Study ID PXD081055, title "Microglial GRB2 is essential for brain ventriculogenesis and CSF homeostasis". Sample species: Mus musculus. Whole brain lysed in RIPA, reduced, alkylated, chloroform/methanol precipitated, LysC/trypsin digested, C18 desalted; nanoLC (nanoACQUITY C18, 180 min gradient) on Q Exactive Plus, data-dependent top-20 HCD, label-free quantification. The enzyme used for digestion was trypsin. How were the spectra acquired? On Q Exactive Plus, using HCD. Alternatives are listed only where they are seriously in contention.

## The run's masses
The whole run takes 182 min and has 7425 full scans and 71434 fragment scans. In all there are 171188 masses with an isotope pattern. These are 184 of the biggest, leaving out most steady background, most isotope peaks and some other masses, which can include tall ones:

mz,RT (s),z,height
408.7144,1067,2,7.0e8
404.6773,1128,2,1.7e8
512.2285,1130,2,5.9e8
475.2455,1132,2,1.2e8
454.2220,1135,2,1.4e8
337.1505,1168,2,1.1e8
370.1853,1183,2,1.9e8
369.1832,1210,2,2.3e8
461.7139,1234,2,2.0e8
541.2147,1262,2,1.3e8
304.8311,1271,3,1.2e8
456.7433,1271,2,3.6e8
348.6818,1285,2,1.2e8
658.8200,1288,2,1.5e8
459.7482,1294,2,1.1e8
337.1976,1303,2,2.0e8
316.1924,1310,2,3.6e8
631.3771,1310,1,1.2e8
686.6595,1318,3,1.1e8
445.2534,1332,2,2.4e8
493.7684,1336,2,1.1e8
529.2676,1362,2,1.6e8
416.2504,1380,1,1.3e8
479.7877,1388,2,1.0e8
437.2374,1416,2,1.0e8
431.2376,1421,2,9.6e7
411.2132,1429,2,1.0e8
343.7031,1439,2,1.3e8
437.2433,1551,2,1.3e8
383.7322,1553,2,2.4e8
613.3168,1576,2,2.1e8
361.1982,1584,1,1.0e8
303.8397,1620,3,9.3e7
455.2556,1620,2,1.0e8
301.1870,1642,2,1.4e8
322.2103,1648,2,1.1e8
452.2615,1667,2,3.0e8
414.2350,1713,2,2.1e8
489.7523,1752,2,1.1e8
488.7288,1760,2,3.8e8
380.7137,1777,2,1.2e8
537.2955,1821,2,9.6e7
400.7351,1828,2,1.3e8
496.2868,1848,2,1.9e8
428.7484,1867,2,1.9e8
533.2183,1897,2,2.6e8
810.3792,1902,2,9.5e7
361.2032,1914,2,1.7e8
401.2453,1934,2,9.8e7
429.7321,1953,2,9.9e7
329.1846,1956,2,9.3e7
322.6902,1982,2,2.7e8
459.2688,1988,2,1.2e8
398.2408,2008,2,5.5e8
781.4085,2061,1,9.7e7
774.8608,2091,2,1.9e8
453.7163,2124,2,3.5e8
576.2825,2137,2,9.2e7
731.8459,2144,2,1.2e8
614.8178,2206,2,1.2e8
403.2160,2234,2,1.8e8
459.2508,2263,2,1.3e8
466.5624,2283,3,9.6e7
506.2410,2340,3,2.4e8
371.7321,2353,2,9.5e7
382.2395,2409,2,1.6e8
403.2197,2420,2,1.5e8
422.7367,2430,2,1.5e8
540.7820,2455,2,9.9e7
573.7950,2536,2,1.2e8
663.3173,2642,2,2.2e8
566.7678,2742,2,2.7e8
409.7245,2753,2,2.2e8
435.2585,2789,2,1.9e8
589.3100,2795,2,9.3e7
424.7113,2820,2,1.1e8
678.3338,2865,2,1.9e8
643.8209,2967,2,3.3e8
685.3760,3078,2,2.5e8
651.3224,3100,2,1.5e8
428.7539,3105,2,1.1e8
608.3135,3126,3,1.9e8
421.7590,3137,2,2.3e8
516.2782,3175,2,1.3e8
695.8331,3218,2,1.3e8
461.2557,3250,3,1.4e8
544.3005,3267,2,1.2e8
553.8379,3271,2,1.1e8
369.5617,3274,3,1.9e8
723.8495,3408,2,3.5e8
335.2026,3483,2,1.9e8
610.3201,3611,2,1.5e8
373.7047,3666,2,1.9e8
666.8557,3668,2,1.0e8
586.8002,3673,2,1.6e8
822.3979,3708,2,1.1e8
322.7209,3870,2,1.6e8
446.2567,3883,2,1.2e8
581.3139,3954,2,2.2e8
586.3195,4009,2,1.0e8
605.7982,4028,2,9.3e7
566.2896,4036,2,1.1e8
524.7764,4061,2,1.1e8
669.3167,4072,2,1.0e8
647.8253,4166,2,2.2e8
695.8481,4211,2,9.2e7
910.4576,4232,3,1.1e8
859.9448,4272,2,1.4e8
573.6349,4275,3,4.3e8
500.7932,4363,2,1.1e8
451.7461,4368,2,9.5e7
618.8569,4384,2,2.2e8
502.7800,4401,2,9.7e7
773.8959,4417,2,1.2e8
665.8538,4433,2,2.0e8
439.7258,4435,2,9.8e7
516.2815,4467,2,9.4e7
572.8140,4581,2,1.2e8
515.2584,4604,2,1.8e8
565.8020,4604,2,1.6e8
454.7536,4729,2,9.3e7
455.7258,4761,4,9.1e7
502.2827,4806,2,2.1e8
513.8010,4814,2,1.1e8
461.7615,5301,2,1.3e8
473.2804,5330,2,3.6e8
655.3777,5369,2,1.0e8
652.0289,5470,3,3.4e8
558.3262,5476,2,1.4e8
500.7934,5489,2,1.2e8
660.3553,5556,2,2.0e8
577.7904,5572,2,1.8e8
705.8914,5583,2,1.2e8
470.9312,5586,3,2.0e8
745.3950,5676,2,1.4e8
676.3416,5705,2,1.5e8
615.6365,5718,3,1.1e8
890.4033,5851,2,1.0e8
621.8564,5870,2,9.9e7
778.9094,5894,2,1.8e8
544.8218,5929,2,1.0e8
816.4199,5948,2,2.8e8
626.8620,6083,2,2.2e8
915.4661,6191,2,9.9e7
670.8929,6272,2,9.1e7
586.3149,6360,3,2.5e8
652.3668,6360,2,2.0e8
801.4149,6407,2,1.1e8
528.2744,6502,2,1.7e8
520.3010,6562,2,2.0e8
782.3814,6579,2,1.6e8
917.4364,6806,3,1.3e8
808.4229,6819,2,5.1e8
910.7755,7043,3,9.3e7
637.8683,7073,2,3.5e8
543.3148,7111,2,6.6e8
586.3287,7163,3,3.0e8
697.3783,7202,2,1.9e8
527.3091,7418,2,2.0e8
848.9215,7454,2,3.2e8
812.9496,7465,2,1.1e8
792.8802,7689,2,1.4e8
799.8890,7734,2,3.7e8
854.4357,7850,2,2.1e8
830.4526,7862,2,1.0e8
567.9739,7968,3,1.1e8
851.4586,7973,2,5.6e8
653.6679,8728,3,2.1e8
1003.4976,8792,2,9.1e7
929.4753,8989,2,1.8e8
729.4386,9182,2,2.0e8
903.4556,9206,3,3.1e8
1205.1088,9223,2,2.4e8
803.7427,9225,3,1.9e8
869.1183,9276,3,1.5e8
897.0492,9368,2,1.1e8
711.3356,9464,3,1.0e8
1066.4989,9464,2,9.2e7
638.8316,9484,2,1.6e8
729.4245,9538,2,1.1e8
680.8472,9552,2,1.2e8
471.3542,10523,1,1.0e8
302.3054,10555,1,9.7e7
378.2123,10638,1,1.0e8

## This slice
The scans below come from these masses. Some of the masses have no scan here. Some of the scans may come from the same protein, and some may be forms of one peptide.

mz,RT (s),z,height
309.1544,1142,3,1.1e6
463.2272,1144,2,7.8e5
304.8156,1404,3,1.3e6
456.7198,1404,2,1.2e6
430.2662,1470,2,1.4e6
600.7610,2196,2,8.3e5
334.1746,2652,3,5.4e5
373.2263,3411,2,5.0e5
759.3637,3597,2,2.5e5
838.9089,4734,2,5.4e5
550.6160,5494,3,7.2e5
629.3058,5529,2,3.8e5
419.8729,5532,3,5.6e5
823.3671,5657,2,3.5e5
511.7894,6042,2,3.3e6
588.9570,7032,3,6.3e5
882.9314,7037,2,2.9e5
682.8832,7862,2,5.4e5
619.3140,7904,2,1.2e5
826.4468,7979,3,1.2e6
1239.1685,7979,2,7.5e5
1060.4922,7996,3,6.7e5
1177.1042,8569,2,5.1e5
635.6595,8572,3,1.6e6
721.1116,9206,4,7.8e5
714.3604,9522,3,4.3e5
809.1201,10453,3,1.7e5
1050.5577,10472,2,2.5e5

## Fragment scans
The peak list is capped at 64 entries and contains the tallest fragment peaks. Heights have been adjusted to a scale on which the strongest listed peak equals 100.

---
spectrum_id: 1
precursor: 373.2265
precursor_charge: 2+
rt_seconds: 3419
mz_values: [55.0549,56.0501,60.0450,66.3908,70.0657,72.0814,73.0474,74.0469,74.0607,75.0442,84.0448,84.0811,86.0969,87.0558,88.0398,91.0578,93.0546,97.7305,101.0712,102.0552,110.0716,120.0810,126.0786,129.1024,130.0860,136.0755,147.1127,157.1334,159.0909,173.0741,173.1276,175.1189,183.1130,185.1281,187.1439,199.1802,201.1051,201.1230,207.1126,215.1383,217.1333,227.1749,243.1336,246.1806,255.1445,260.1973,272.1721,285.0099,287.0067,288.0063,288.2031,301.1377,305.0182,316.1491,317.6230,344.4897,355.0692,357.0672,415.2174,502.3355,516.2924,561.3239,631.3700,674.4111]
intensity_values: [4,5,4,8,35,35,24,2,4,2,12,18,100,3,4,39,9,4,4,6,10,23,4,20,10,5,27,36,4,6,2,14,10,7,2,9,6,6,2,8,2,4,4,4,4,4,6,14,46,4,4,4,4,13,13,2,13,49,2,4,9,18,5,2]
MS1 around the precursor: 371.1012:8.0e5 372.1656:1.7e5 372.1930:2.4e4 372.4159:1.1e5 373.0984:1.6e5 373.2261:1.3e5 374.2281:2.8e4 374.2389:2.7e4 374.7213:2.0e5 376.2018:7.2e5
Fragment annotation:
* 147.11 = y1
* 246.18 = y2
* 561.32 = y5
* 674.41 = y6
* 185.13 = b2
* 129.10 = y1-H2O
* 130.09 = y1-NH3
* 157.13 = a2
* 316.15 = int LSD
* 415.22 = int SDLV
* 60.05 = immonium S
* 72.08 = immonium V
* 84.08 = immonium K-NH3
* 86.10 = immonium L/I
* 88.04 = immonium D
Proposed peptide: ALSDLVK
Confidence: probable
Protein: 1-phosphatidylinositol 4,5-bisphosphate phosphodiesterase eta-2 (Plch2, A2AP18)

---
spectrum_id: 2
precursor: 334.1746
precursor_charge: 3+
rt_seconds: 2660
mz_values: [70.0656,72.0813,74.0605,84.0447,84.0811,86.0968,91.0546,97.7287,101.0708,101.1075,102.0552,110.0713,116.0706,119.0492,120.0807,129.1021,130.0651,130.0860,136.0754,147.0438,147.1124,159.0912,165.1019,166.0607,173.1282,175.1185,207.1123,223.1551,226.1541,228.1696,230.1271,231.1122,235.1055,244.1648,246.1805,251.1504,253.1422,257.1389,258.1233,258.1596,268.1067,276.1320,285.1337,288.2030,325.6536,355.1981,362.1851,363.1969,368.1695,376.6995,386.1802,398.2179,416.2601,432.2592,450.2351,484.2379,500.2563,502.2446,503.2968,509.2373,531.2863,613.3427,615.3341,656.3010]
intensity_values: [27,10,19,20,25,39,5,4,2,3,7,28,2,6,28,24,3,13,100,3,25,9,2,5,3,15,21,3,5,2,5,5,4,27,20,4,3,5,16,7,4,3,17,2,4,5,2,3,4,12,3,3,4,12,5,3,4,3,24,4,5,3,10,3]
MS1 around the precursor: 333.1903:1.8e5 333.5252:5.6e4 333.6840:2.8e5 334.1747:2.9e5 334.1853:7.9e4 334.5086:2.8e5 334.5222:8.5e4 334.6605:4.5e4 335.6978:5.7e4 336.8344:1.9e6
Fragment annotation:
* 147.11 = y1
* 74.06 = y1++
* 244.16 = y2
* 502.24 = y4
* 615.33 = y5
* 376.70 = y6++
* 450.24 = y7++
* 386.18 = b3
* 129.10 = y1-H2O
* 130.09 = y1-NH3
* 226.15 = y2-H2O
* 355.20 = y3-H2O
* 484.24 = y4-H2O
* 231.11 = b2-H2O
* 368.17 = b3-H2O
* 398.22 = int FHI
* 509.24 = int HIEE
* 70.07 = immonium P
* 84.04 = immonium E-H2O
* 84.08 = immonium K-NH3
* 86.10 = immonium L/I
* 101.11 = immonium K
* 102.06 = immonium E
* 110.07 = immonium H
* 120.08 = immonium F
Proposed peptide: TFHIEEPK
Confidence: secure
Protein: GPI-anchor transamidase component PIGT (Pigt, Q8BXQ2)

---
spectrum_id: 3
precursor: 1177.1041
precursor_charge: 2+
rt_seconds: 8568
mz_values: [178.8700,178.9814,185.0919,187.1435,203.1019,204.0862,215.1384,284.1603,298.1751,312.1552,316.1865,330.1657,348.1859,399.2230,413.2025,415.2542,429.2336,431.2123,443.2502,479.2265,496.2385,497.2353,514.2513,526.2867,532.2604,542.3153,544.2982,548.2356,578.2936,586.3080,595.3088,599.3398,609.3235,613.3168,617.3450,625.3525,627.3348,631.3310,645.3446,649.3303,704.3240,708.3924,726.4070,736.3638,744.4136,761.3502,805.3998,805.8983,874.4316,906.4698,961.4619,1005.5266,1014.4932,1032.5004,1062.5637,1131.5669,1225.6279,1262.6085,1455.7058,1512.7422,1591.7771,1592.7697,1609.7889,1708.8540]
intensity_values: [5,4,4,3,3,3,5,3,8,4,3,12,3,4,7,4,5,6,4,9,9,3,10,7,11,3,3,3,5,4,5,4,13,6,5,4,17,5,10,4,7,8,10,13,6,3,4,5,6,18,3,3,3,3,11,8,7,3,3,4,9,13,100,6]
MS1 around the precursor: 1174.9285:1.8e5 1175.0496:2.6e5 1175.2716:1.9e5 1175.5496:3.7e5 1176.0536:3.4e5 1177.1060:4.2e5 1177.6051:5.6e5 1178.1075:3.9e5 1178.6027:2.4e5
Fragment annotation:
* 348.19 = y3
* 479.23 = y4
* 578.29 = y5
* 649.33 = y6
* 736.36 = y7
* 906.47 = y9
* 1005.53 = y10
* 1062.56 = y11
* 1225.63 = y12
* 613.32 = y12++
* 1455.71 = y14
* 1512.74 = y15
* 1609.79 = y16
* 805.40 = y16++
* 1708.85 = y17
* 203.10 = b2
* 316.19 = b3
* 532.26 = b5
* 645.34 = b6
* 744.41 = b7
* 631.33 = y6-H2O
* 1591.78 = y16-H2O
* 1592.77 = y16-NH3
* 185.09 = b2-H2O
* 298.18 = b3-H2O
* 399.22 = b4-H2O
* 514.25 = b5-H2O
* 627.33 = b6-H2O
* 726.41 = b7-H2O
* 617.35 = a6
* 187.14 = int TL-CO
* 215.14 = int TL
* 312.16 = int LTD-H2O
* 330.17 = int LTD
* 429.23 = int TDLV
* 431.21 = int TLTD
* 443.25 = int LTDL
* 548.24 = int PGTEY
* 805.90 = y16++ 13C
Proposed peptide: TTLTDLVPGTEYGVGISAVMNSK
Confidence: secure
Protein: Tenascin-R (Tnr, Q8BYI9)

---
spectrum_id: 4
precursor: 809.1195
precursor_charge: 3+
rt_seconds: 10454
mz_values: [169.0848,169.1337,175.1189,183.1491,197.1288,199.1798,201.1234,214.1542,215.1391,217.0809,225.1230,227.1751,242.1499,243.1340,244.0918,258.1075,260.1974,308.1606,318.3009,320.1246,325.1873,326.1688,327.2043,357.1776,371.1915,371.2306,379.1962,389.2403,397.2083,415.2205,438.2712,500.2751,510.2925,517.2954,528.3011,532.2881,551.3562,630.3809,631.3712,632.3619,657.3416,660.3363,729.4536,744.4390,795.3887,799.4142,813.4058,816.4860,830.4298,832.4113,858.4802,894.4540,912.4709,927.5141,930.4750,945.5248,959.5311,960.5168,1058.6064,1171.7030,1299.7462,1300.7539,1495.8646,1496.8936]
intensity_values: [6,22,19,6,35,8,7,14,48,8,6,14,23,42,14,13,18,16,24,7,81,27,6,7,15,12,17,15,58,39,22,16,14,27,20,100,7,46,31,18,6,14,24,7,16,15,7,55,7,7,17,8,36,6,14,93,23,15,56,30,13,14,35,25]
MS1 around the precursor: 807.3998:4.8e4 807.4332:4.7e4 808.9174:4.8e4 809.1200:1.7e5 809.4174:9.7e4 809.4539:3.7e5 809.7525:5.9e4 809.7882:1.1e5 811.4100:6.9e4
Fragment annotation:
* 260.20 = y2
* 389.24 = y3
* 517.30 = y4
* 630.38 = y5
* 729.45 = y6
* 816.49 = y7
* 945.52 = y8
* 1058.61 = y9
* 1171.70 = y10
* 1299.75 = y11
* 1495.86 = y13
* 243.13 = b2
* 415.22 = b4
* 528.30 = b5
* 657.34 = b6
* 930.48 = b9
* 371.23 = y3-H2O
* 500.28 = y4-NH3
* 927.51 = y8-H2O
* 225.12 = b2-H2O
* 326.17 = b3-H2O
* 397.21 = b4-H2O
* 510.29 = b5-H2O
* 813.41 = b8-H2O
* 912.47 = b9-H2O
* 215.14 = a2
* 169.13 = int VP-CO
* 197.13 = int VP
* 199.18 = int LL-CO
* 214.15 = int QL-CO
* 217.08 = int ES
* 227.18 = int LL
* 242.15 = int QL
* 258.11 = int QE
* 325.19 = int PVQ
* 371.19 = int LQE
* 438.27 = int PVQL
* 551.36 = int PVQLL
* 1300.75 = y11 13C
Proposed peptide: EITAIESSVPVQLLESVLQELK
Confidence: secure
Protein: Nuclear pore complex protein Nup155 (Nup155, Q99P88)

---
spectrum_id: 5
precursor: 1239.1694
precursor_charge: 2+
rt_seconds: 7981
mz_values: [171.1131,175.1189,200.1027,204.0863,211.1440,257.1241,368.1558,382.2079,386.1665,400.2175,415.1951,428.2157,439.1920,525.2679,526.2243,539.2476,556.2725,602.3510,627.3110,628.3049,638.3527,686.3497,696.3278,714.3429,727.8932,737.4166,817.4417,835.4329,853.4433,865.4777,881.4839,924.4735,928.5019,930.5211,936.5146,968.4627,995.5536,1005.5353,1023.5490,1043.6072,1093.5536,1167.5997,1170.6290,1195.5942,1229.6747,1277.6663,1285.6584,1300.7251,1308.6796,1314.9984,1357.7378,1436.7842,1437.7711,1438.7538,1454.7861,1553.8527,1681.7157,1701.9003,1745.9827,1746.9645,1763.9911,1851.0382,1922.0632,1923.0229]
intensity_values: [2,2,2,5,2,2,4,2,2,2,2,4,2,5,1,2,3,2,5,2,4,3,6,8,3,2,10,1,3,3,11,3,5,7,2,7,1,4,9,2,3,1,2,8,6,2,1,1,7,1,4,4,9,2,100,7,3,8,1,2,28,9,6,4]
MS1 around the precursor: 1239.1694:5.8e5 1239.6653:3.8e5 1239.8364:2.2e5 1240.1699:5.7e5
Fragment annotation:
* 602.35 = y5
* 817.44 = y7
* 930.52 = y8
* 1043.61 = y9
* 1229.67 = y11
* 1357.74 = y13
* 1454.79 = y14
* 727.89 = y14++
* 1553.85 = y15
* 1763.99 = y17
* 1851.04 = y18
* 1922.06 = y19
* 171.11 = b2
* 428.22 = b5
* 556.27 = b6
* 627.31 = b7
* 714.34 = b8
* 924.47 = b10
* 1023.55 = b11
* 1436.78 = y14-H2O
* 1437.77 = y14-NH3
* 1745.98 = y17-H2O
* 1746.96 = y17-NH3
* 539.25 = b6-NH3
* 696.33 = b8-H2O
* 1005.54 = b11-H2O
* 400.22 = a5
* 686.35 = a8
* 995.55 = a11
* 200.10 = int AQ
* 211.14 = int PL
* 257.12 = int GAQ
* 386.17 = int EGAQ
* 525.27 = int PGAGEI
Proposed peptide: GIEGAQASPLVPGAGEIINTDNIIK
Confidence: secure
Protein: ATP-binding cassette sub-family D member 3 (Abcd3, P55096)

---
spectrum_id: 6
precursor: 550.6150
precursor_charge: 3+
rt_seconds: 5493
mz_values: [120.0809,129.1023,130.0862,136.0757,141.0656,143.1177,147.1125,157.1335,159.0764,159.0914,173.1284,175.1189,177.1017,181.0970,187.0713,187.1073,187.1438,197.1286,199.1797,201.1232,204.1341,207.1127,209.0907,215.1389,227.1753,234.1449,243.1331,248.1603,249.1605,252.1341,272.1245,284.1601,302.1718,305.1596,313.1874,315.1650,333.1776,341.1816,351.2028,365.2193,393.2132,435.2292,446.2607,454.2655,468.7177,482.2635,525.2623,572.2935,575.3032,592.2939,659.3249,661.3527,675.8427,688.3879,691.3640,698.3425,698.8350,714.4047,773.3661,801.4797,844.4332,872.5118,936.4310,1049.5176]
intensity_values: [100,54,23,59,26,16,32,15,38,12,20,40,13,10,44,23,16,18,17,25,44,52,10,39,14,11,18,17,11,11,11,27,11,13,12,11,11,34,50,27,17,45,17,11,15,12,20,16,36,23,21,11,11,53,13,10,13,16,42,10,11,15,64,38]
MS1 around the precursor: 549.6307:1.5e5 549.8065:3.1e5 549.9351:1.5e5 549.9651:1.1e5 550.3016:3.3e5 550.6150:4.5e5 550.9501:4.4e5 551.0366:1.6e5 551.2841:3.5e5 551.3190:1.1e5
Fragment annotation:
* 175.12 = y1
* 572.29 = y4
* 659.32 = y5
* 773.37 = y6
* 936.43 = y7
* 468.72 = y7++
* 1049.52 = y8
* 525.26 = y8++
* 675.84 = y11++
* 187.07 = b2
* 714.40 = b7
* 159.08 = a2
* 284.16 = int LST-H2O
* 302.17 = int LST
* 136.08 = immonium Y
Proposed peptide: GELSTLLYNSHPYR
Confidence: secure
Protein: GPI-anchor transamidase component PIGT (Pigt, Q8BXQ2)
Likely also present: EPALLELEGK [z=2] - y1 147.11, y2 204.13, y3 333.18, y4 446.26, y5 575.30, y6 688.39, y8 872.51

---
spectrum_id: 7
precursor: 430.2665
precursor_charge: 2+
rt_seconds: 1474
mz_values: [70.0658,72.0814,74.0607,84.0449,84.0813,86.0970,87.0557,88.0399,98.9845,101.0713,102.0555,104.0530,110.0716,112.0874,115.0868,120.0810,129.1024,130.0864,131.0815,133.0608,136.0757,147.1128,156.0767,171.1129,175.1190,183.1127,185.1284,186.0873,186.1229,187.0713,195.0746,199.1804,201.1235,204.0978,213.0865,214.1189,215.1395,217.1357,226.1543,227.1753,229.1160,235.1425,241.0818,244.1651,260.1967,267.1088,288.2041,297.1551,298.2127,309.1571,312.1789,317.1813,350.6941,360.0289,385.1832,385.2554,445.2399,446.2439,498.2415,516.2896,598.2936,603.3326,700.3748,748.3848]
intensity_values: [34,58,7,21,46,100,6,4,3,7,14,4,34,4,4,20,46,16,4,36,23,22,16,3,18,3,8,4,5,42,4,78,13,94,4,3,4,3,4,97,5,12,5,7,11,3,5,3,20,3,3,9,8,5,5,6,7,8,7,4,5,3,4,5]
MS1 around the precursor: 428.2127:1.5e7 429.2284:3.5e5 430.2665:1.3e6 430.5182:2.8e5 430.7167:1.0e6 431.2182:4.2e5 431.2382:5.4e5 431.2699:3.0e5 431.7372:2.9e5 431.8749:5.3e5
Fragment annotation: no assignments
Proposed peptide: unidentified

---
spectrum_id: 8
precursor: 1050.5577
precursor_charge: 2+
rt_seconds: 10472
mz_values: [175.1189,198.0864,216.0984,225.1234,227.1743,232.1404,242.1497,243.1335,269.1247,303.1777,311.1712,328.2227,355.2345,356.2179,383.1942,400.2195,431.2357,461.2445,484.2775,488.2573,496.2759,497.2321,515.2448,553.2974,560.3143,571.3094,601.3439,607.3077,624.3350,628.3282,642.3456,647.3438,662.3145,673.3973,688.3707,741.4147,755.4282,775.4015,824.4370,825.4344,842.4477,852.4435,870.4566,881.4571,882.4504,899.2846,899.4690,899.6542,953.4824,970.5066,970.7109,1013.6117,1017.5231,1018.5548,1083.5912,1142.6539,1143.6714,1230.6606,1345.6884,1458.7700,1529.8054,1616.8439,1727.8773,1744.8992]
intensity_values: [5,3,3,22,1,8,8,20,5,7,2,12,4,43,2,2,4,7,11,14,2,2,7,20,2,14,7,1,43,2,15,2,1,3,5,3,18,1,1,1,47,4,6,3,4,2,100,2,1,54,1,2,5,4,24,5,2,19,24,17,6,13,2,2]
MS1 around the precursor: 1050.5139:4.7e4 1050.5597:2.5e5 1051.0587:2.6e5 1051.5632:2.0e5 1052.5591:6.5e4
Fragment annotation:
* 175.12 = y1
* 232.14 = y2
* 303.18 = y3
* 431.24 = y5
* 488.26 = y6
* 601.34 = y7
* 688.37 = y8
* 842.45 = y10
* 899.47 = y11
* 970.51 = y12
* 1083.59 = y13
* 1230.66 = y14
* 1345.69 = y15
* 1458.77 = y16
* 1529.81 = y17
* 1616.84 = y18
* 1744.90 = y19
* 243.13 = b2
* 356.22 = b3
* 484.28 = b4
* 571.31 = b5
* 642.35 = b6
* 755.43 = b7
* 870.46 = b8
* 1017.52 = b9
* 824.44 = y10-H2O
* 881.46 = y11-H2O
* 882.45 = y11-NH3
* 953.48 = y12-NH3
* 1727.88 = y19-NH3
* 225.12 = b2-H2O
* 553.30 = b5-H2O
* 624.34 = b6-H2O
* 852.44 = b8-H2O
* 328.22 = a3
* 198.09 = int QS-H2O
* 216.10 = int QS
* 227.17 = int LL
* 242.15 = int LQ
* 355.23 = int LLQ
* 400.22 = int LQSA
* 825.43 = y10-H2O 13C
Proposed peptide: [Acetyl]-SLLQSALDFLAGPGSLGGAAGR
Confidence: secure
Protein: Cyclin-G-associated kinase (Gak, Q99KY4)

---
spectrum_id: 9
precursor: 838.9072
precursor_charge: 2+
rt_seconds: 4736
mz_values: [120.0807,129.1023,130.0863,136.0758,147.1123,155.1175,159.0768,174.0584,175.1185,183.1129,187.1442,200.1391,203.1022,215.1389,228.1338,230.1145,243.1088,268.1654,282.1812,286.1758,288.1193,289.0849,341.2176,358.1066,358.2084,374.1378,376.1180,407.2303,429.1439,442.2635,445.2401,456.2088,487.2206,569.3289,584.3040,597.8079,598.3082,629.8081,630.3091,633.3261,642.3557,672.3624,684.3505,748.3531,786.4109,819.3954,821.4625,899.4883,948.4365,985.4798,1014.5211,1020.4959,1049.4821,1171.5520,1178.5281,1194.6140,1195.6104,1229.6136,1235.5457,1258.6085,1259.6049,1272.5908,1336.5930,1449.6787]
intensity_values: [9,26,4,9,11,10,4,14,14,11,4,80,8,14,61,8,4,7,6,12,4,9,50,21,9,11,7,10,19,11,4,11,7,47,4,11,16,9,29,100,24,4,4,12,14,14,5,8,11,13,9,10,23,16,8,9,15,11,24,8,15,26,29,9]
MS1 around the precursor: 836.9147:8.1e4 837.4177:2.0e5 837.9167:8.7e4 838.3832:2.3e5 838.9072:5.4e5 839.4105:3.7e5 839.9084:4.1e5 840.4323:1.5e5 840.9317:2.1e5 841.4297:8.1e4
Fragment annotation:
* 147.11 = y1
* 407.23 = y3
* 633.33 = y5
* 748.35 = y6
* 819.40 = y7
* 948.44 = y8
* 1049.48 = y9
* 1178.53 = y10
* 1235.55 = y11
* 1336.59 = y12
* 1449.68 = y13
* 228.13 = b2
* 341.22 = b3
* 442.26 = b4
* 129.10 = y1-H2O
* 130.09 = y1-NH3
* 569.33 = y5-CH4SO
* 684.35 = y6-CH4SO
* 985.48 = y9-CH4SO
* 1171.55 = y11-CH4SO
* 1272.59 = y12-CH4SO
* 200.14 = a2
* 159.08 = int TG
* 187.14 = int LT-CO
* 215.14 = int LT
* 288.12 = int TGE
* 374.14 = int PEM[Oxidation]
* 487.22 = int PEM[Oxidation]I
Proposed peptide: NLLTGETEADPEM[Oxidation]IK
Confidence: secure
Protein: Putative lipid scramblase CLPTM1 (Clptm1, Q8VBZ3)

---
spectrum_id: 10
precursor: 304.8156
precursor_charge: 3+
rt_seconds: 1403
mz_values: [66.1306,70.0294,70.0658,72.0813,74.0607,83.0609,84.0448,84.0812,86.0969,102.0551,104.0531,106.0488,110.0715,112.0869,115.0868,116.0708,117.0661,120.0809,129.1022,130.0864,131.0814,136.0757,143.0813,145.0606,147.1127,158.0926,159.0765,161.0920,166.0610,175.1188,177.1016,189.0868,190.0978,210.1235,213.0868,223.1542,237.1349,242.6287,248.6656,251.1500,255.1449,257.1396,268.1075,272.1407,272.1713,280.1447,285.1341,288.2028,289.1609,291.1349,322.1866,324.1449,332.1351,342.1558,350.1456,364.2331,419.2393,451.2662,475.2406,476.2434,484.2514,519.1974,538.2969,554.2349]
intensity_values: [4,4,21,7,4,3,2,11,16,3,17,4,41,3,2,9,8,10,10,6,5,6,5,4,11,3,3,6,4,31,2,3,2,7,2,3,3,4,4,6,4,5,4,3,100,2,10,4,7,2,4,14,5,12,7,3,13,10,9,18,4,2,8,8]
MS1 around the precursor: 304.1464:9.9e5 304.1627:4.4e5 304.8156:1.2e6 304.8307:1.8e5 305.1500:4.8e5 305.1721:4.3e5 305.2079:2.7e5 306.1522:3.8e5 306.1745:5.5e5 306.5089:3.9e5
Fragment annotation:
* 175.12 = y1
* 272.17 = y2
* 484.25 = y4
* 242.63 = y4++
* 145.06 = b2
* 158.09 = y1-NH3
* 255.14 = y2-NH3
* 117.07 = a2
* 213.09 = int PD
* 257.14 = int FH-CO
* 285.13 = int FH
* 342.16 = int GFH
* 350.15 = int HPD
* 70.07 = immonium P
* 110.07 = immonium H
* 112.09 = immonium R-NH3
* 120.08 = immonium F
Proposed peptide: SGFHPDPR
Confidence: probable
Protein: Putative lipid scramblase CLPTM1 (Clptm1, Q8VBZ3)

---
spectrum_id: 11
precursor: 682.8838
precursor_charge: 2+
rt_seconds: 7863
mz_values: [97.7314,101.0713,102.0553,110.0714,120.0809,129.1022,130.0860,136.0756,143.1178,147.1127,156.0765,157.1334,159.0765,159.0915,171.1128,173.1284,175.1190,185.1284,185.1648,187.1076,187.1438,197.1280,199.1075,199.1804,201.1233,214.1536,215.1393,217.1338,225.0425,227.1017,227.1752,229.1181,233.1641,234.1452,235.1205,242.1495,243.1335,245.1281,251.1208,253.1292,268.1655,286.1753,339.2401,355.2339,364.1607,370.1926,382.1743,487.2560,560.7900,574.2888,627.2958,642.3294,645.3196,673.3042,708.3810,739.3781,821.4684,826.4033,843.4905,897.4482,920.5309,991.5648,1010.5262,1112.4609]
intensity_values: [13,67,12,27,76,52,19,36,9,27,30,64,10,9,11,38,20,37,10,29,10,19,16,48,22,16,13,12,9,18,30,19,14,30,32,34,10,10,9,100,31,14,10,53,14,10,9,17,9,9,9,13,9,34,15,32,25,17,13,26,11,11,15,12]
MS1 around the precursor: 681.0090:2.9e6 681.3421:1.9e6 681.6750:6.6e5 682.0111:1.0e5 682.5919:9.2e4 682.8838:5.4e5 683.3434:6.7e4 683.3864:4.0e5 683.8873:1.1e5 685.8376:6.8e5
Fragment annotation:
* 156.08 = y1
* 253.13 = y2
* 382.17 = y3
* 642.33 = y5
* 739.38 = y6
* 370.19 = y6++
* 826.40 = y7
* 897.45 = y8
* 1010.53 = y9
* 227.18 = b2
* 355.23 = b3
* 235.12 = y2-H2O
* 364.16 = y3-H2O
* 560.79 = y10-H2O++
* 199.18 = a2
* 487.26 = int PFLE
* 101.07 = immonium Q
* 102.06 = immonium E
* 110.07 = immonium H
* 120.08 = immonium F
Proposed peptide: LLQIASPFLEPH
Confidence: secure
Protein: Nuclear pore complex protein Nup155 (Nup155, Q99P88)

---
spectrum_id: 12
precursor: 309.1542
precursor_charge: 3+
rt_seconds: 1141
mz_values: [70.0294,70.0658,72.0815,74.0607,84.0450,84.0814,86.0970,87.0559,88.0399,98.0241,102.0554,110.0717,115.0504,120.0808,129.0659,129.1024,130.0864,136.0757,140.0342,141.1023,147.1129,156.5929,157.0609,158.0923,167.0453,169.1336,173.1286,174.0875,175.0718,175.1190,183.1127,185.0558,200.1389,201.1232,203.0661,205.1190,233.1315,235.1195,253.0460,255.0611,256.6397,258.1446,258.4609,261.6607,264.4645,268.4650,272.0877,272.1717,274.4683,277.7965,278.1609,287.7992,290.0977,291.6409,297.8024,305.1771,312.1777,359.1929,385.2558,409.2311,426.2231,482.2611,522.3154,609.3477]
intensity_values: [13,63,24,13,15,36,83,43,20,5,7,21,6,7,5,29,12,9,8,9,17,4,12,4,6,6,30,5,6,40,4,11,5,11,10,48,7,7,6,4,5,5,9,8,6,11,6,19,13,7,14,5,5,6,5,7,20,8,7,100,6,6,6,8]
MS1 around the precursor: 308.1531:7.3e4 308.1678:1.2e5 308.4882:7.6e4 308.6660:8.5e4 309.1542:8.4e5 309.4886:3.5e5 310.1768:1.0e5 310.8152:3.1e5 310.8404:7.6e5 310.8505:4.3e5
Fragment annotation:
* 175.12 = y1
* 312.18 = y2
* 156.59 = y2++
* 409.23 = y3
* 205.12 = y3++
* 522.32 = y4
* 261.66 = y4++
* 609.35 = y5
* 305.18 = y5++
* 158.09 = y1-NH3
* 185.06 = b2-NH3
* 87.06 = a1
* 174.09 = a2
* 173.13 = int SL-CO
* 175.07 = int SD-CO
* 183.11 = int SL-H2O
* 201.12 = int SL
* 203.07 = int SD
* 235.12 = int PH
* 272.09 = int SDS-H2O
* 290.10 = int SDS
* 70.07 = immonium P
* 86.10 = immonium L/I
* 88.04 = immonium D
* 110.07 = immonium H
Proposed peptide: NSDSLPHR
Confidence: secure
Protein: N-alpha-acetyltransferase 15, NatA auxiliary subunit (Naa15, Q80UM3)

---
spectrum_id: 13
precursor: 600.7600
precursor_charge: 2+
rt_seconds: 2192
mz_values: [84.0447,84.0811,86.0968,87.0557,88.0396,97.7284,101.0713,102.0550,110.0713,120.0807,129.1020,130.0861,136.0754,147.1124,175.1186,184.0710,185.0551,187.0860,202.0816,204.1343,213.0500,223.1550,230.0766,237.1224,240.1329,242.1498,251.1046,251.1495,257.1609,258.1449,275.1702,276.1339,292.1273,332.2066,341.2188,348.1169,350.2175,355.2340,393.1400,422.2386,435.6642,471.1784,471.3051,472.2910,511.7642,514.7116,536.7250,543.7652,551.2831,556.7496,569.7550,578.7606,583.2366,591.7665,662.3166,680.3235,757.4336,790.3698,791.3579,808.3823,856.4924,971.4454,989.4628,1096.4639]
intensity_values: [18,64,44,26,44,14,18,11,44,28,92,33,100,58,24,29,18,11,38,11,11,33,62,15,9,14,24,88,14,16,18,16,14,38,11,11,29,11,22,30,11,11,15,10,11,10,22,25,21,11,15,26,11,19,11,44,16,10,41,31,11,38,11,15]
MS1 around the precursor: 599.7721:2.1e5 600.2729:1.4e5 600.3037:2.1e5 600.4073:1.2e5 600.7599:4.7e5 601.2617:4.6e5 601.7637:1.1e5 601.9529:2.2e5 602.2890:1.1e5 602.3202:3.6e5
Fragment annotation:
* 147.11 = y1
* 275.17 = y2
* 422.24 = y3
* 551.28 = y4
* 680.32 = y5
* 808.38 = y6
* 971.45 = y7
* 230.08 = b2
* 393.14 = b3
* 129.10 = y1-H2O
* 130.09 = y1-NH3
* 257.16 = y2-H2O
* 258.14 = y2-NH3
* 662.32 = y5-H2O
* 790.37 = y6-H2O
* 791.36 = y6-NH3
* 213.05 = b2-NH3
* 87.06 = a1
* 202.08 = a2
* 84.04 = immonium E-H2O
* 84.08 = immonium K-NH3
* 88.04 = immonium D
* 101.07 = immonium Q
* 102.06 = immonium E
* 120.08 = immonium F
* 136.08 = immonium Y
Proposed peptide: NDYQEEFQK
Confidence: secure
Protein: Aminopeptidase B (Rnpep, Q8VCT3)

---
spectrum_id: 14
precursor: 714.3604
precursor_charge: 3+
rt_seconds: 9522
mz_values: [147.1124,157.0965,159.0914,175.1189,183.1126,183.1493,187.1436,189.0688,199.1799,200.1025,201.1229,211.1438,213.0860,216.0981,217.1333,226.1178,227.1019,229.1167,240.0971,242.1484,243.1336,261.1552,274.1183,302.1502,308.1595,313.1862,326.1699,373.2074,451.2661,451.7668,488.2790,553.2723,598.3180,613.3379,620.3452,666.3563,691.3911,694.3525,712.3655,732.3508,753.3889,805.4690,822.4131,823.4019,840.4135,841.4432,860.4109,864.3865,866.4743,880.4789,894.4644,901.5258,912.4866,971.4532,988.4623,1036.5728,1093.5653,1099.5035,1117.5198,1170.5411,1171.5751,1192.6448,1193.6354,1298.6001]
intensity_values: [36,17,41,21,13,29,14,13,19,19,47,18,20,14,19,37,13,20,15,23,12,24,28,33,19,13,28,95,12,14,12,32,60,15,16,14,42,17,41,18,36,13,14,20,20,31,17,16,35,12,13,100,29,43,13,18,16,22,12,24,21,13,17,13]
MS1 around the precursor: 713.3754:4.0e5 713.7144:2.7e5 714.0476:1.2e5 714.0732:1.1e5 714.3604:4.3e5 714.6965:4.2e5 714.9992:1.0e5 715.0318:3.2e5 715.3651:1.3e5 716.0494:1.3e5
Fragment annotation:
* 147.11 = y1
* 373.21 = y3
* 598.32 = y5
* 712.37 = y6
* 840.41 = y7
* 971.45 = y8
* 1099.50 = y9
* 1170.54 = y10
* 1298.60 = y11
* 694.35 = y6-H2O
* 822.41 = y7-H2O
* 823.40 = y7-NH3
* 213.09 = b2-H2O
* 326.17 = b3-H2O
* 313.19 = int LQA
* 159.09 = immonium W
Proposed peptide: ETLLSWLQAQMQNPQPEK
Confidence: secure
Protein: Exportin-T (Xpot, Q9CRT8)

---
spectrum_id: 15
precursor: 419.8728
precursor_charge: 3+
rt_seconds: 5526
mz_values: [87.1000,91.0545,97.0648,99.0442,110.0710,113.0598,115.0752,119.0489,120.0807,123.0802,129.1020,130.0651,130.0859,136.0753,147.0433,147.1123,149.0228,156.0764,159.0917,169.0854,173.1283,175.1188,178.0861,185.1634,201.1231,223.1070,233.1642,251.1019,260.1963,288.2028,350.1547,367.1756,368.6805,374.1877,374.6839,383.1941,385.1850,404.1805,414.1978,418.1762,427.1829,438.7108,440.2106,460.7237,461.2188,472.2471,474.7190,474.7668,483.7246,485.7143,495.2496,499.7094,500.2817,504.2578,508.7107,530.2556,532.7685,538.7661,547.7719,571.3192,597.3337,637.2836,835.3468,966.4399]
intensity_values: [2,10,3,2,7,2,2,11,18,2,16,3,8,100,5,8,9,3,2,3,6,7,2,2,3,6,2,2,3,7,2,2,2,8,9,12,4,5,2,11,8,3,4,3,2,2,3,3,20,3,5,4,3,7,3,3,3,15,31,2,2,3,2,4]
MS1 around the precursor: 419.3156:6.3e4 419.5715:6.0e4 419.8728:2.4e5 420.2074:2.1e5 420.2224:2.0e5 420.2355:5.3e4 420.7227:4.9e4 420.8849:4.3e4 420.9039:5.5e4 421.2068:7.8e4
Fragment annotation:
* 147.11 = y1
* 260.20 = y2
* 427.18 = y3
* 383.19 = y7++
* 504.26 = y9++
* 547.77 = y10++
* 251.10 = b2
* 129.10 = y1-H2O
* 130.09 = y1-NH3
* 374.19 = y7-H2O++
* 374.68 = y7-NH3++
* 438.71 = y8-H2O++
* 495.25 = y9-H2O++
* 538.77 = y10-H2O++
* 223.11 = a2
* 414.20 = precursor-NH3+++
* 173.13 = int SL-CO
* 201.12 = int SL
* 136.08 = immonium Y
Proposed peptide: YSLEPVAAELK with a calcium ion in place of two protons (+37.947 Da) (unlocalised)
Confidence: probable
Protein: Phosphoglycerate kinase 1 (Pgk1, P09411)

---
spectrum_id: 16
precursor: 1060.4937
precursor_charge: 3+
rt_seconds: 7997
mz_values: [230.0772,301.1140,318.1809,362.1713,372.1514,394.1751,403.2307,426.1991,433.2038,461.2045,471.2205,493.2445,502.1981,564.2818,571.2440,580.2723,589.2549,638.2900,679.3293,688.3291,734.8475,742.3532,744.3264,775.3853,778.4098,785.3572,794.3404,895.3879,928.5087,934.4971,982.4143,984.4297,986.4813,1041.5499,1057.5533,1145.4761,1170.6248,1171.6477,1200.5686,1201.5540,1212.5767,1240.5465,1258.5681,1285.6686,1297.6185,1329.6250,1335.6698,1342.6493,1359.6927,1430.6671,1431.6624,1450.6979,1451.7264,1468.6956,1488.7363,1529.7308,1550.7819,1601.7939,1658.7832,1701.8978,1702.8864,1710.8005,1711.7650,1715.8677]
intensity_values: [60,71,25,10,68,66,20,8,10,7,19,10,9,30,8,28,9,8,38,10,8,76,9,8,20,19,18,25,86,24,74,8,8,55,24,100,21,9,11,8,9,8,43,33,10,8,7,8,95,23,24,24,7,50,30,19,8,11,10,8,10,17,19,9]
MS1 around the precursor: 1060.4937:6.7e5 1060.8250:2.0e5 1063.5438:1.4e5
Fragment annotation:
* 394.18 = y3
* 493.24 = y4
* 564.28 = y5
* 794.34 = y7
* 895.39 = y8
* 982.41 = y9
* 1145.48 = y10
* 1258.57 = y11
* 1468.70 = y13
* 734.85 = y13++
* 1212.58 = y21++
* 1297.62 = y23++
* 230.08 = b2
* 301.11 = b3
* 372.15 = b4
* 471.22 = b5
* 1335.67 = b13
* 1450.70 = b14
* 1711.77 = b16
* 1240.55 = y11-H2O
* 1431.66 = y26-NH3++
Proposed peptide: DNAAVDGISLHLQ[Deamidated]DTC[Carbamidomethyl]PLLYSTDDAVC[Carbamidomethyl]SK
Confidence: uncertain
Runners-up: DNAAVDGISLHLQDTC[Carbamidomethyl]PLLYSTDDAVC[Carbamidomethyl]SK selected as M+1 [uncertain]
Deamidation and a 13C precursor both add about 1 Da.
Protein: Nuclear pore complex protein Nup155 (Nup155, Q99P88)

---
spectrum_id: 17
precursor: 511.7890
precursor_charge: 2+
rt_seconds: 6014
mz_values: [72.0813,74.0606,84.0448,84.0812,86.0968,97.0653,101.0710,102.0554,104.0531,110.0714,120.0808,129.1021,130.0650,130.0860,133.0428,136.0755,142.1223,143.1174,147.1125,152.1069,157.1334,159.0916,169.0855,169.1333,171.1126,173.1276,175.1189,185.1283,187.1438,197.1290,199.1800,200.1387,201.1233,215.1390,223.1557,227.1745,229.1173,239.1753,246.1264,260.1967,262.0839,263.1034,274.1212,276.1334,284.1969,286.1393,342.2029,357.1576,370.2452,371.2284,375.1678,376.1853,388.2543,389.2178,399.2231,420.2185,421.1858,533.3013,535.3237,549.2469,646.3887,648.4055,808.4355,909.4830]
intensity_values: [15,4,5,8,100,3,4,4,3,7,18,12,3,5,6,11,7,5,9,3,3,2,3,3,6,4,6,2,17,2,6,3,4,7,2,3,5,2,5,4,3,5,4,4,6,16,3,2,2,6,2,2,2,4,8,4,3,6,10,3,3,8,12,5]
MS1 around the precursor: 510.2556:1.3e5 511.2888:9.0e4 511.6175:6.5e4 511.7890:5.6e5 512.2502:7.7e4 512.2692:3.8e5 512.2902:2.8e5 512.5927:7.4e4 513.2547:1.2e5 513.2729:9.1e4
Fragment annotation:
* 147.11 = y1
* 260.20 = y2
* 388.25 = y3
* 535.32 = y4
* 648.41 = y5
* 808.44 = y6
* 909.48 = y7
* 215.14 = b2
* 375.17 = b3
* 129.10 = y1-H2O
* 130.09 = y1-NH3
* 370.25 = y3-H2O
* 371.23 = y3-NH3
* 197.13 = b2-H2O
* 357.16 = b3-H2O
* 187.14 = a2
* 246.13 = int C[Carbamidomethyl]L-CO
* 262.08 = int TC[Carbamidomethyl]
* 274.12 = int C[Carbamidomethyl]L
* 276.13 = int FQ
* 389.22 = int LFQ
* 421.19 = int C[Carbamidomethyl]LF
* 549.25 = int C[Carbamidomethyl]LFQ
* 74.06 = immonium T
* 84.04 = immonium Q-NH3
* 84.08 = immonium K-NH3
* 86.10 = immonium L/I
* 101.07 = immonium Q
* 120.08 = immonium F
* 133.04 = immonium C(cam)
Proposed peptide: LTC[Carbamidomethyl]LFQIK
Confidence: secure
Protein: Ubiquitin-protein ligase E3C (Ube3c, Q80U95)

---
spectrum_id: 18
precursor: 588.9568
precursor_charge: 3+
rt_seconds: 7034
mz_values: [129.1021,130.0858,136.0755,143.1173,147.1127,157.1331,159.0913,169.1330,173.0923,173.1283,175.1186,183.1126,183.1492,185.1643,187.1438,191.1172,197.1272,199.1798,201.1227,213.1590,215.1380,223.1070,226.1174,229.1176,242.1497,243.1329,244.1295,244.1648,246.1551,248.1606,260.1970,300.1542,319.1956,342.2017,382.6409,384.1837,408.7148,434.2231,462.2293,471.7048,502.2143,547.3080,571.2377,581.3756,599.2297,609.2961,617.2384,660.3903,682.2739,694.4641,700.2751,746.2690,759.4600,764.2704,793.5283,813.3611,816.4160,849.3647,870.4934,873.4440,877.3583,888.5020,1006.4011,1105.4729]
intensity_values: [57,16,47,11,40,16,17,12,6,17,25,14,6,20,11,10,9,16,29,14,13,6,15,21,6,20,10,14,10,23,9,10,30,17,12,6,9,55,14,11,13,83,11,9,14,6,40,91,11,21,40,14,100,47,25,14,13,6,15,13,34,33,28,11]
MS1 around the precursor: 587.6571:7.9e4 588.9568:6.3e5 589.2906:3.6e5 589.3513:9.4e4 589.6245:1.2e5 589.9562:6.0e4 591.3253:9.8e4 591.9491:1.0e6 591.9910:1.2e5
Fragment annotation:
* 147.11 = y1
* 248.16 = y2
* 319.20 = y3
* 434.22 = y4
* 547.31 = y5
* 660.39 = y6
* 759.46 = y7
* 888.50 = y8
* 244.13 = b2
* 502.21 = b4
* 617.24 = b5
* 764.27 = b6
* 382.64 = b6++
* 877.36 = b7
* 1006.40 = b8
* 1105.47 = b9
* 129.10 = y1-H2O
* 130.09 = y1-NH3
* 870.49 = y8-H2O
* 816.42 = y14-H2O++
* 226.12 = b2-H2O
* 599.23 = b5-H2O
* 700.28 = b6-CH4SO
* 746.27 = b6-H2O
* 813.36 = b7-CH4SO
* 849.36 = a7
* 173.09 = int AT
* 185.16 = int VL-CO
* 201.12 = int EV-CO
* 213.16 = int VL
* 215.14 = int LE-CO
* 229.12 = int EV
* 243.13 = int LE
* 300.15 = int LDA
* 342.20 = int LEV
Proposed peptide: DKEEDM[Oxidation]LEVLLDATK
Confidence: secure
Protein: Tenascin-R (Tnr, Q8BYI9)

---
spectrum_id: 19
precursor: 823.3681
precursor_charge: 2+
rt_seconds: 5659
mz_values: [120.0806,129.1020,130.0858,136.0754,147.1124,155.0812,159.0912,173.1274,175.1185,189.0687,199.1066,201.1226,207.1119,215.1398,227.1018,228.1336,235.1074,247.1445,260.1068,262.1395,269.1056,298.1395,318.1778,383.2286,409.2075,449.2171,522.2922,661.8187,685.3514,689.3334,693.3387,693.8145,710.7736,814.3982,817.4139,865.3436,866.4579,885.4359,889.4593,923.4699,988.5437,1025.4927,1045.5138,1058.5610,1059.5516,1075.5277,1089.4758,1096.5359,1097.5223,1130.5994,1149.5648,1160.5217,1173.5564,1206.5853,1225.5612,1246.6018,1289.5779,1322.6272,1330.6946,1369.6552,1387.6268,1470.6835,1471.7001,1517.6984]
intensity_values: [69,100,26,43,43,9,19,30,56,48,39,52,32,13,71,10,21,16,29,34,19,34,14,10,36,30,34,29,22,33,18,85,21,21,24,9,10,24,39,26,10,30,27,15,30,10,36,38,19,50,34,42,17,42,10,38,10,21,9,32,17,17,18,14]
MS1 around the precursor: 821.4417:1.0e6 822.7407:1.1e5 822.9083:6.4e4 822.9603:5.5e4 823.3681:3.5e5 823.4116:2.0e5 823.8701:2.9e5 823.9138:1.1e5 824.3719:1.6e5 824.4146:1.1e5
Fragment annotation:
* 147.11 = y1
* 262.14 = y2
* 409.21 = y3
* 522.29 = y4
* 685.35 = y5
* 814.40 = y6
* 885.44 = y7
* 1160.52 = y10
* 1289.58 = y11
* 693.81 = y12++
* 189.07 = b2
* 260.11 = b3
* 129.10 = y1-H2O
* 130.09 = y1-NH3
* 1025.49 = y9-CH4SO
* 1096.54 = y10-CH4SO
* 1322.63 = y12-CH4SO
* 661.82 = y12-CH4SO++
* 298.14 = int APE
* 120.08 = immonium F
* 136.08 = immonium Y
Proposed peptide: MGAPEAGM[Oxidation]AEYLFDK
Confidence: secure
Protein: Ferritin heavy chain (Fth1, P09528)
Likely also present: KFYGPEGPYGVFAGR [z=2] - y1 175.12, y9 923.47, y11 1149.56, y12 1206.59, y13 1369.66

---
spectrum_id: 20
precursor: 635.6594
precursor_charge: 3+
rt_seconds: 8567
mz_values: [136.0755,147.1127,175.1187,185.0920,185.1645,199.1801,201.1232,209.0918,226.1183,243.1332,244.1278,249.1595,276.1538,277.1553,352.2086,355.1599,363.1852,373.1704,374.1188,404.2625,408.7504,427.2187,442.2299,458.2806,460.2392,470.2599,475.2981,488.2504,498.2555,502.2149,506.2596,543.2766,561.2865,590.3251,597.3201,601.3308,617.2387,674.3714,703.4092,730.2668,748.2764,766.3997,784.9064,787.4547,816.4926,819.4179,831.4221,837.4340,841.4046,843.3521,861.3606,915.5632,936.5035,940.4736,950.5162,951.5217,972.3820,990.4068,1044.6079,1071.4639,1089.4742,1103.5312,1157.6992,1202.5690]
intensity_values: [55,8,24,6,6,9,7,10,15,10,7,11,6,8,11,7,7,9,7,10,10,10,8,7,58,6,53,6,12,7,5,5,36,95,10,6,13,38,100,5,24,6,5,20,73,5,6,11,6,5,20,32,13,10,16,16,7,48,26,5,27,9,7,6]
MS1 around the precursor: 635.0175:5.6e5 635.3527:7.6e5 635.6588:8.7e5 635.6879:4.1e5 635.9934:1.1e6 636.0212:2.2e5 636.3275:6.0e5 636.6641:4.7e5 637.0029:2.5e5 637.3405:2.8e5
Relative to scan 18, the neutral mass is about 140.11 Da heavier. Recurring here: scan 18's b2, b4 and b5.
Fragment annotation:
* 175.12 = y1
* 404.26 = y3
* 475.30 = y4
* 590.33 = y5
* 703.41 = y6
* 352.21 = y6++
* 816.49 = y7
* 408.75 = y7++
* 915.56 = y8
* 458.28 = y8++
* 1044.61 = y9
* 1157.70 = y10
* 831.42 = y14++
* 597.32 = y15+++
* 244.13 = b2
* 373.17 = b3
* 502.21 = b4
* 617.24 = b5
* 748.28 = b6
* 861.36 = b7
* 990.41 = b8
* 1089.47 = b9
* 1202.57 = b10
* 226.12 = b2-H2O
* 355.16 = b3-H2O
* 730.27 = b6-H2O
* 843.35 = b7-H2O
* 972.38 = b8-H2O
* 1071.46 = b9-H2O
* 243.13 = int LE
* 374.12 = int EED
Proposed peptide: DKEEDMLEVLLDATKR
Confidence: secure
Protein: Tenascin-R (Tnr, Q8BYI9)

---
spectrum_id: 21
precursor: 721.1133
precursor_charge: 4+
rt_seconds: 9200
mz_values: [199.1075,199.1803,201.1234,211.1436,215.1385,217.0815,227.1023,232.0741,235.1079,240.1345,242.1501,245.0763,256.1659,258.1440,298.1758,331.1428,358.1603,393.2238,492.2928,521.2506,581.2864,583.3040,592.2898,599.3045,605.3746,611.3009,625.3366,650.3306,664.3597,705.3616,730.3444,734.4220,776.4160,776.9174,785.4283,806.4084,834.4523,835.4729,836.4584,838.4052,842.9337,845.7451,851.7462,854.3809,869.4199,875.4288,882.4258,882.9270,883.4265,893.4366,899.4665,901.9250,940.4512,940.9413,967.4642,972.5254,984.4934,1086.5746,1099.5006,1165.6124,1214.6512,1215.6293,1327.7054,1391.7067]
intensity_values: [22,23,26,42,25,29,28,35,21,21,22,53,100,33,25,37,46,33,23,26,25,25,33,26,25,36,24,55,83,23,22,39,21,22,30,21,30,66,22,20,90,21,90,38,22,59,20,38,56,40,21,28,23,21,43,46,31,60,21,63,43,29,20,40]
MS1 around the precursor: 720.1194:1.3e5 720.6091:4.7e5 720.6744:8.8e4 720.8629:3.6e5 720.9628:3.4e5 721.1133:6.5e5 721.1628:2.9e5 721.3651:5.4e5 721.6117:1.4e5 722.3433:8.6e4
Fragment annotation: no assignments
Proposed peptide: not identified

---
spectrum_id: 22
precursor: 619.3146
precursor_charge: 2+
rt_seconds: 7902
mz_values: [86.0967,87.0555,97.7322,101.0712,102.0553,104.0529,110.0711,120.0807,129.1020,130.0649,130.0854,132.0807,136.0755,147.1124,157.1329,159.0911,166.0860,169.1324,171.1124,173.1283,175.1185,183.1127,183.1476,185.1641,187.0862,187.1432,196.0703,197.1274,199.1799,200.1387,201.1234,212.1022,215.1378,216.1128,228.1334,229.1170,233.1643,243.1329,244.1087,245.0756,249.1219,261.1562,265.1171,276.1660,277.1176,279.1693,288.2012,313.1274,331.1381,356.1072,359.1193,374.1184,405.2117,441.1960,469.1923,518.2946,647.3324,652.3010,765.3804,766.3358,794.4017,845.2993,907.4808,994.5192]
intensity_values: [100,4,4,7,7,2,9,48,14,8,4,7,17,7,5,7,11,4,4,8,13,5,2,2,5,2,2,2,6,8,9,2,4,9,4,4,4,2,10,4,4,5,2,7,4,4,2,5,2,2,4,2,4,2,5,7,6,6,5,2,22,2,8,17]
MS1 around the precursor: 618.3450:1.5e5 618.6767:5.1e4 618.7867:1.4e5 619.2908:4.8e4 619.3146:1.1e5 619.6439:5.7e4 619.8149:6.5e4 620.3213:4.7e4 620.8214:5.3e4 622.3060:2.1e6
Fragment annotation:
* 175.12 = y1
* 276.17 = y2
* 405.21 = y3
* 518.29 = y4
* 647.33 = y5
* 794.40 = y6
* 907.48 = y7
* 994.52 = y8
* 244.11 = b2
* 331.14 = b3
* 313.13 = b3-H2O
* 216.11 = a2
* 173.13 = int SI-CO
* 183.11 = int SI-H2O
* 201.12 = int SI
* 215.14 = int EL-CO
* 243.13 = int EL
* 249.12 = int FE-CO
* 277.12 = int FE
* 86.10 = immonium L/I
* 102.06 = immonium E
* 120.08 = immonium F
* 159.09 = immonium W
Proposed peptide: GWSIFELETR
Confidence: secure
Protein: Interleukin-1 receptor accessory protein-like 1 (Il1rapl1, P59823)

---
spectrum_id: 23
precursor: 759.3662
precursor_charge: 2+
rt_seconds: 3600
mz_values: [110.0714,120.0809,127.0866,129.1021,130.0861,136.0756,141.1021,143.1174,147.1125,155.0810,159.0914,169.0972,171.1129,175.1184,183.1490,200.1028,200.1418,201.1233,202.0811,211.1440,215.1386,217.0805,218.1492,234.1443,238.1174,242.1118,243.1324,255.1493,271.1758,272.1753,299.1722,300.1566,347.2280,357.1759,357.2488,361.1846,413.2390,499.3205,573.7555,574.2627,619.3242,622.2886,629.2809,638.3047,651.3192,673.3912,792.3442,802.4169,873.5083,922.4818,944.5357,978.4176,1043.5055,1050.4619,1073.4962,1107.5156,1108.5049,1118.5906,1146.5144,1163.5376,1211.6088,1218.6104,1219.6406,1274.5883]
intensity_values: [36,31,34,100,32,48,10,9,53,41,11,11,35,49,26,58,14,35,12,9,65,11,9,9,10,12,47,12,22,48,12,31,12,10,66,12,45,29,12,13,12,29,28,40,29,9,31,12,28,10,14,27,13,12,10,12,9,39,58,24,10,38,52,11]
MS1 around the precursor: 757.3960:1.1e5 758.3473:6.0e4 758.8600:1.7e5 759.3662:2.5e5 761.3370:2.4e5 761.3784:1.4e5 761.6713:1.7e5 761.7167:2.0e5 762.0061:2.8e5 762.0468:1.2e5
Fragment annotation: no assignments
Proposed peptide: no reliable match

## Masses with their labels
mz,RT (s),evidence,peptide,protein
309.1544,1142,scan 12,NSDSLPHR,Naa15
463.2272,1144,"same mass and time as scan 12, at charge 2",NSDSLPHR,Naa15
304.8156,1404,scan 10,SGFHPDPR,Clptm1
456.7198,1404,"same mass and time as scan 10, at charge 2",SGFHPDPR,Clptm1
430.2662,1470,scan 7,no label,-
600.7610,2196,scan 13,NDYQEEFQK,Rnpep
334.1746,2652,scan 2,TFHIEEPK,Pigt
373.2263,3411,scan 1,ALSDLVK,Plch2
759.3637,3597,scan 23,no label,-
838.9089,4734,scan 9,NLLTGETEADPEM[Oxidation]IK,Clptm1
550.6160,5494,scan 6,GELSTLLYNSHPYR,Pigt
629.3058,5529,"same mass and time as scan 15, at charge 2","YSLEPVAAELK plus a calcium ion in place of two protons (+37.947 Da), site not determined",Pgk1
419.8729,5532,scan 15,"YSLEPVAAELK, carrying a calcium ion in place of two protons (+37.947 Da) at an undetermined site",Pgk1
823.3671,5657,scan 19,MGAPEAGM[Oxidation]AEYLFDK,Fth1
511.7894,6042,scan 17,LTC[Carbamidomethyl]LFQIK,Ube3c
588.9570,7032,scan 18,DKEEDM[Oxidation]LEVLLDATK,Tnr
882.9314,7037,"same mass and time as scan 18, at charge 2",DKEEDM[Oxidation]LEVLLDATK,Tnr
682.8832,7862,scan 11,LLQIASPFLEPH,Nup155
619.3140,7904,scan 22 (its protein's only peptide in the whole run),GWSIFELETR,Il1rapl1 (rests on one peptide)
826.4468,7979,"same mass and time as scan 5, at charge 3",GIEGAQASPLVPGAGEIINTDNIIK,Abcd3
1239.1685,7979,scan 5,GIEGAQASPLVPGAGEIINTDNIIK,Abcd3
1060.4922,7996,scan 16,DNAAVDGISLHLQ[Deamidated]DTC[Carbamidomethyl]PLLYSTDDAVC[Carbamidomethyl]SK (uncertain),Nup155
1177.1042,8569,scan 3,TTLTDLVPGTEYGVGISAVMNSK,Tnr
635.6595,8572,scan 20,DKEEDMLEVLLDATKR,Tnr
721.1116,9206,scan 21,no label,-
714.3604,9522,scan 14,ETLLSWLQAQMQNPQPEK,Xpot
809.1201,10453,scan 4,EITAIESSVPVQLLESVLQELK,Nup155
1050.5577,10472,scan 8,[Acetyl]-SLLQSALDFLAGPGSLGGAAGR,Gak

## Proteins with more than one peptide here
- Scans 2 and 6: 2 peptides of GPI-anchor transamidase component PIGT (Pigt, Q8BXQ2). These scans cover residues 370-383 and 554-561 of its 582 residues.
- Scans 3, 18 and 20: 3 peptides of Tenascin-R (Tnr, Q8BYI9). These scans cover residues 651-673 and 812-827 of its 1358 residues.
- Scans 4, 11 and 16: 3 peptides of Nuclear pore complex protein Nup155 (Nup155, Q99P88). These scans cover residues 694-715, 848-876 and 1052-1063 of its 1391 residues.
- Scans 9 and 10: 2 peptides of Putative lipid scramblase CLPTM1 (Clptm1, Q8VBZ3). These scans cover residues 173-180 and 210-224 of its 664 residues.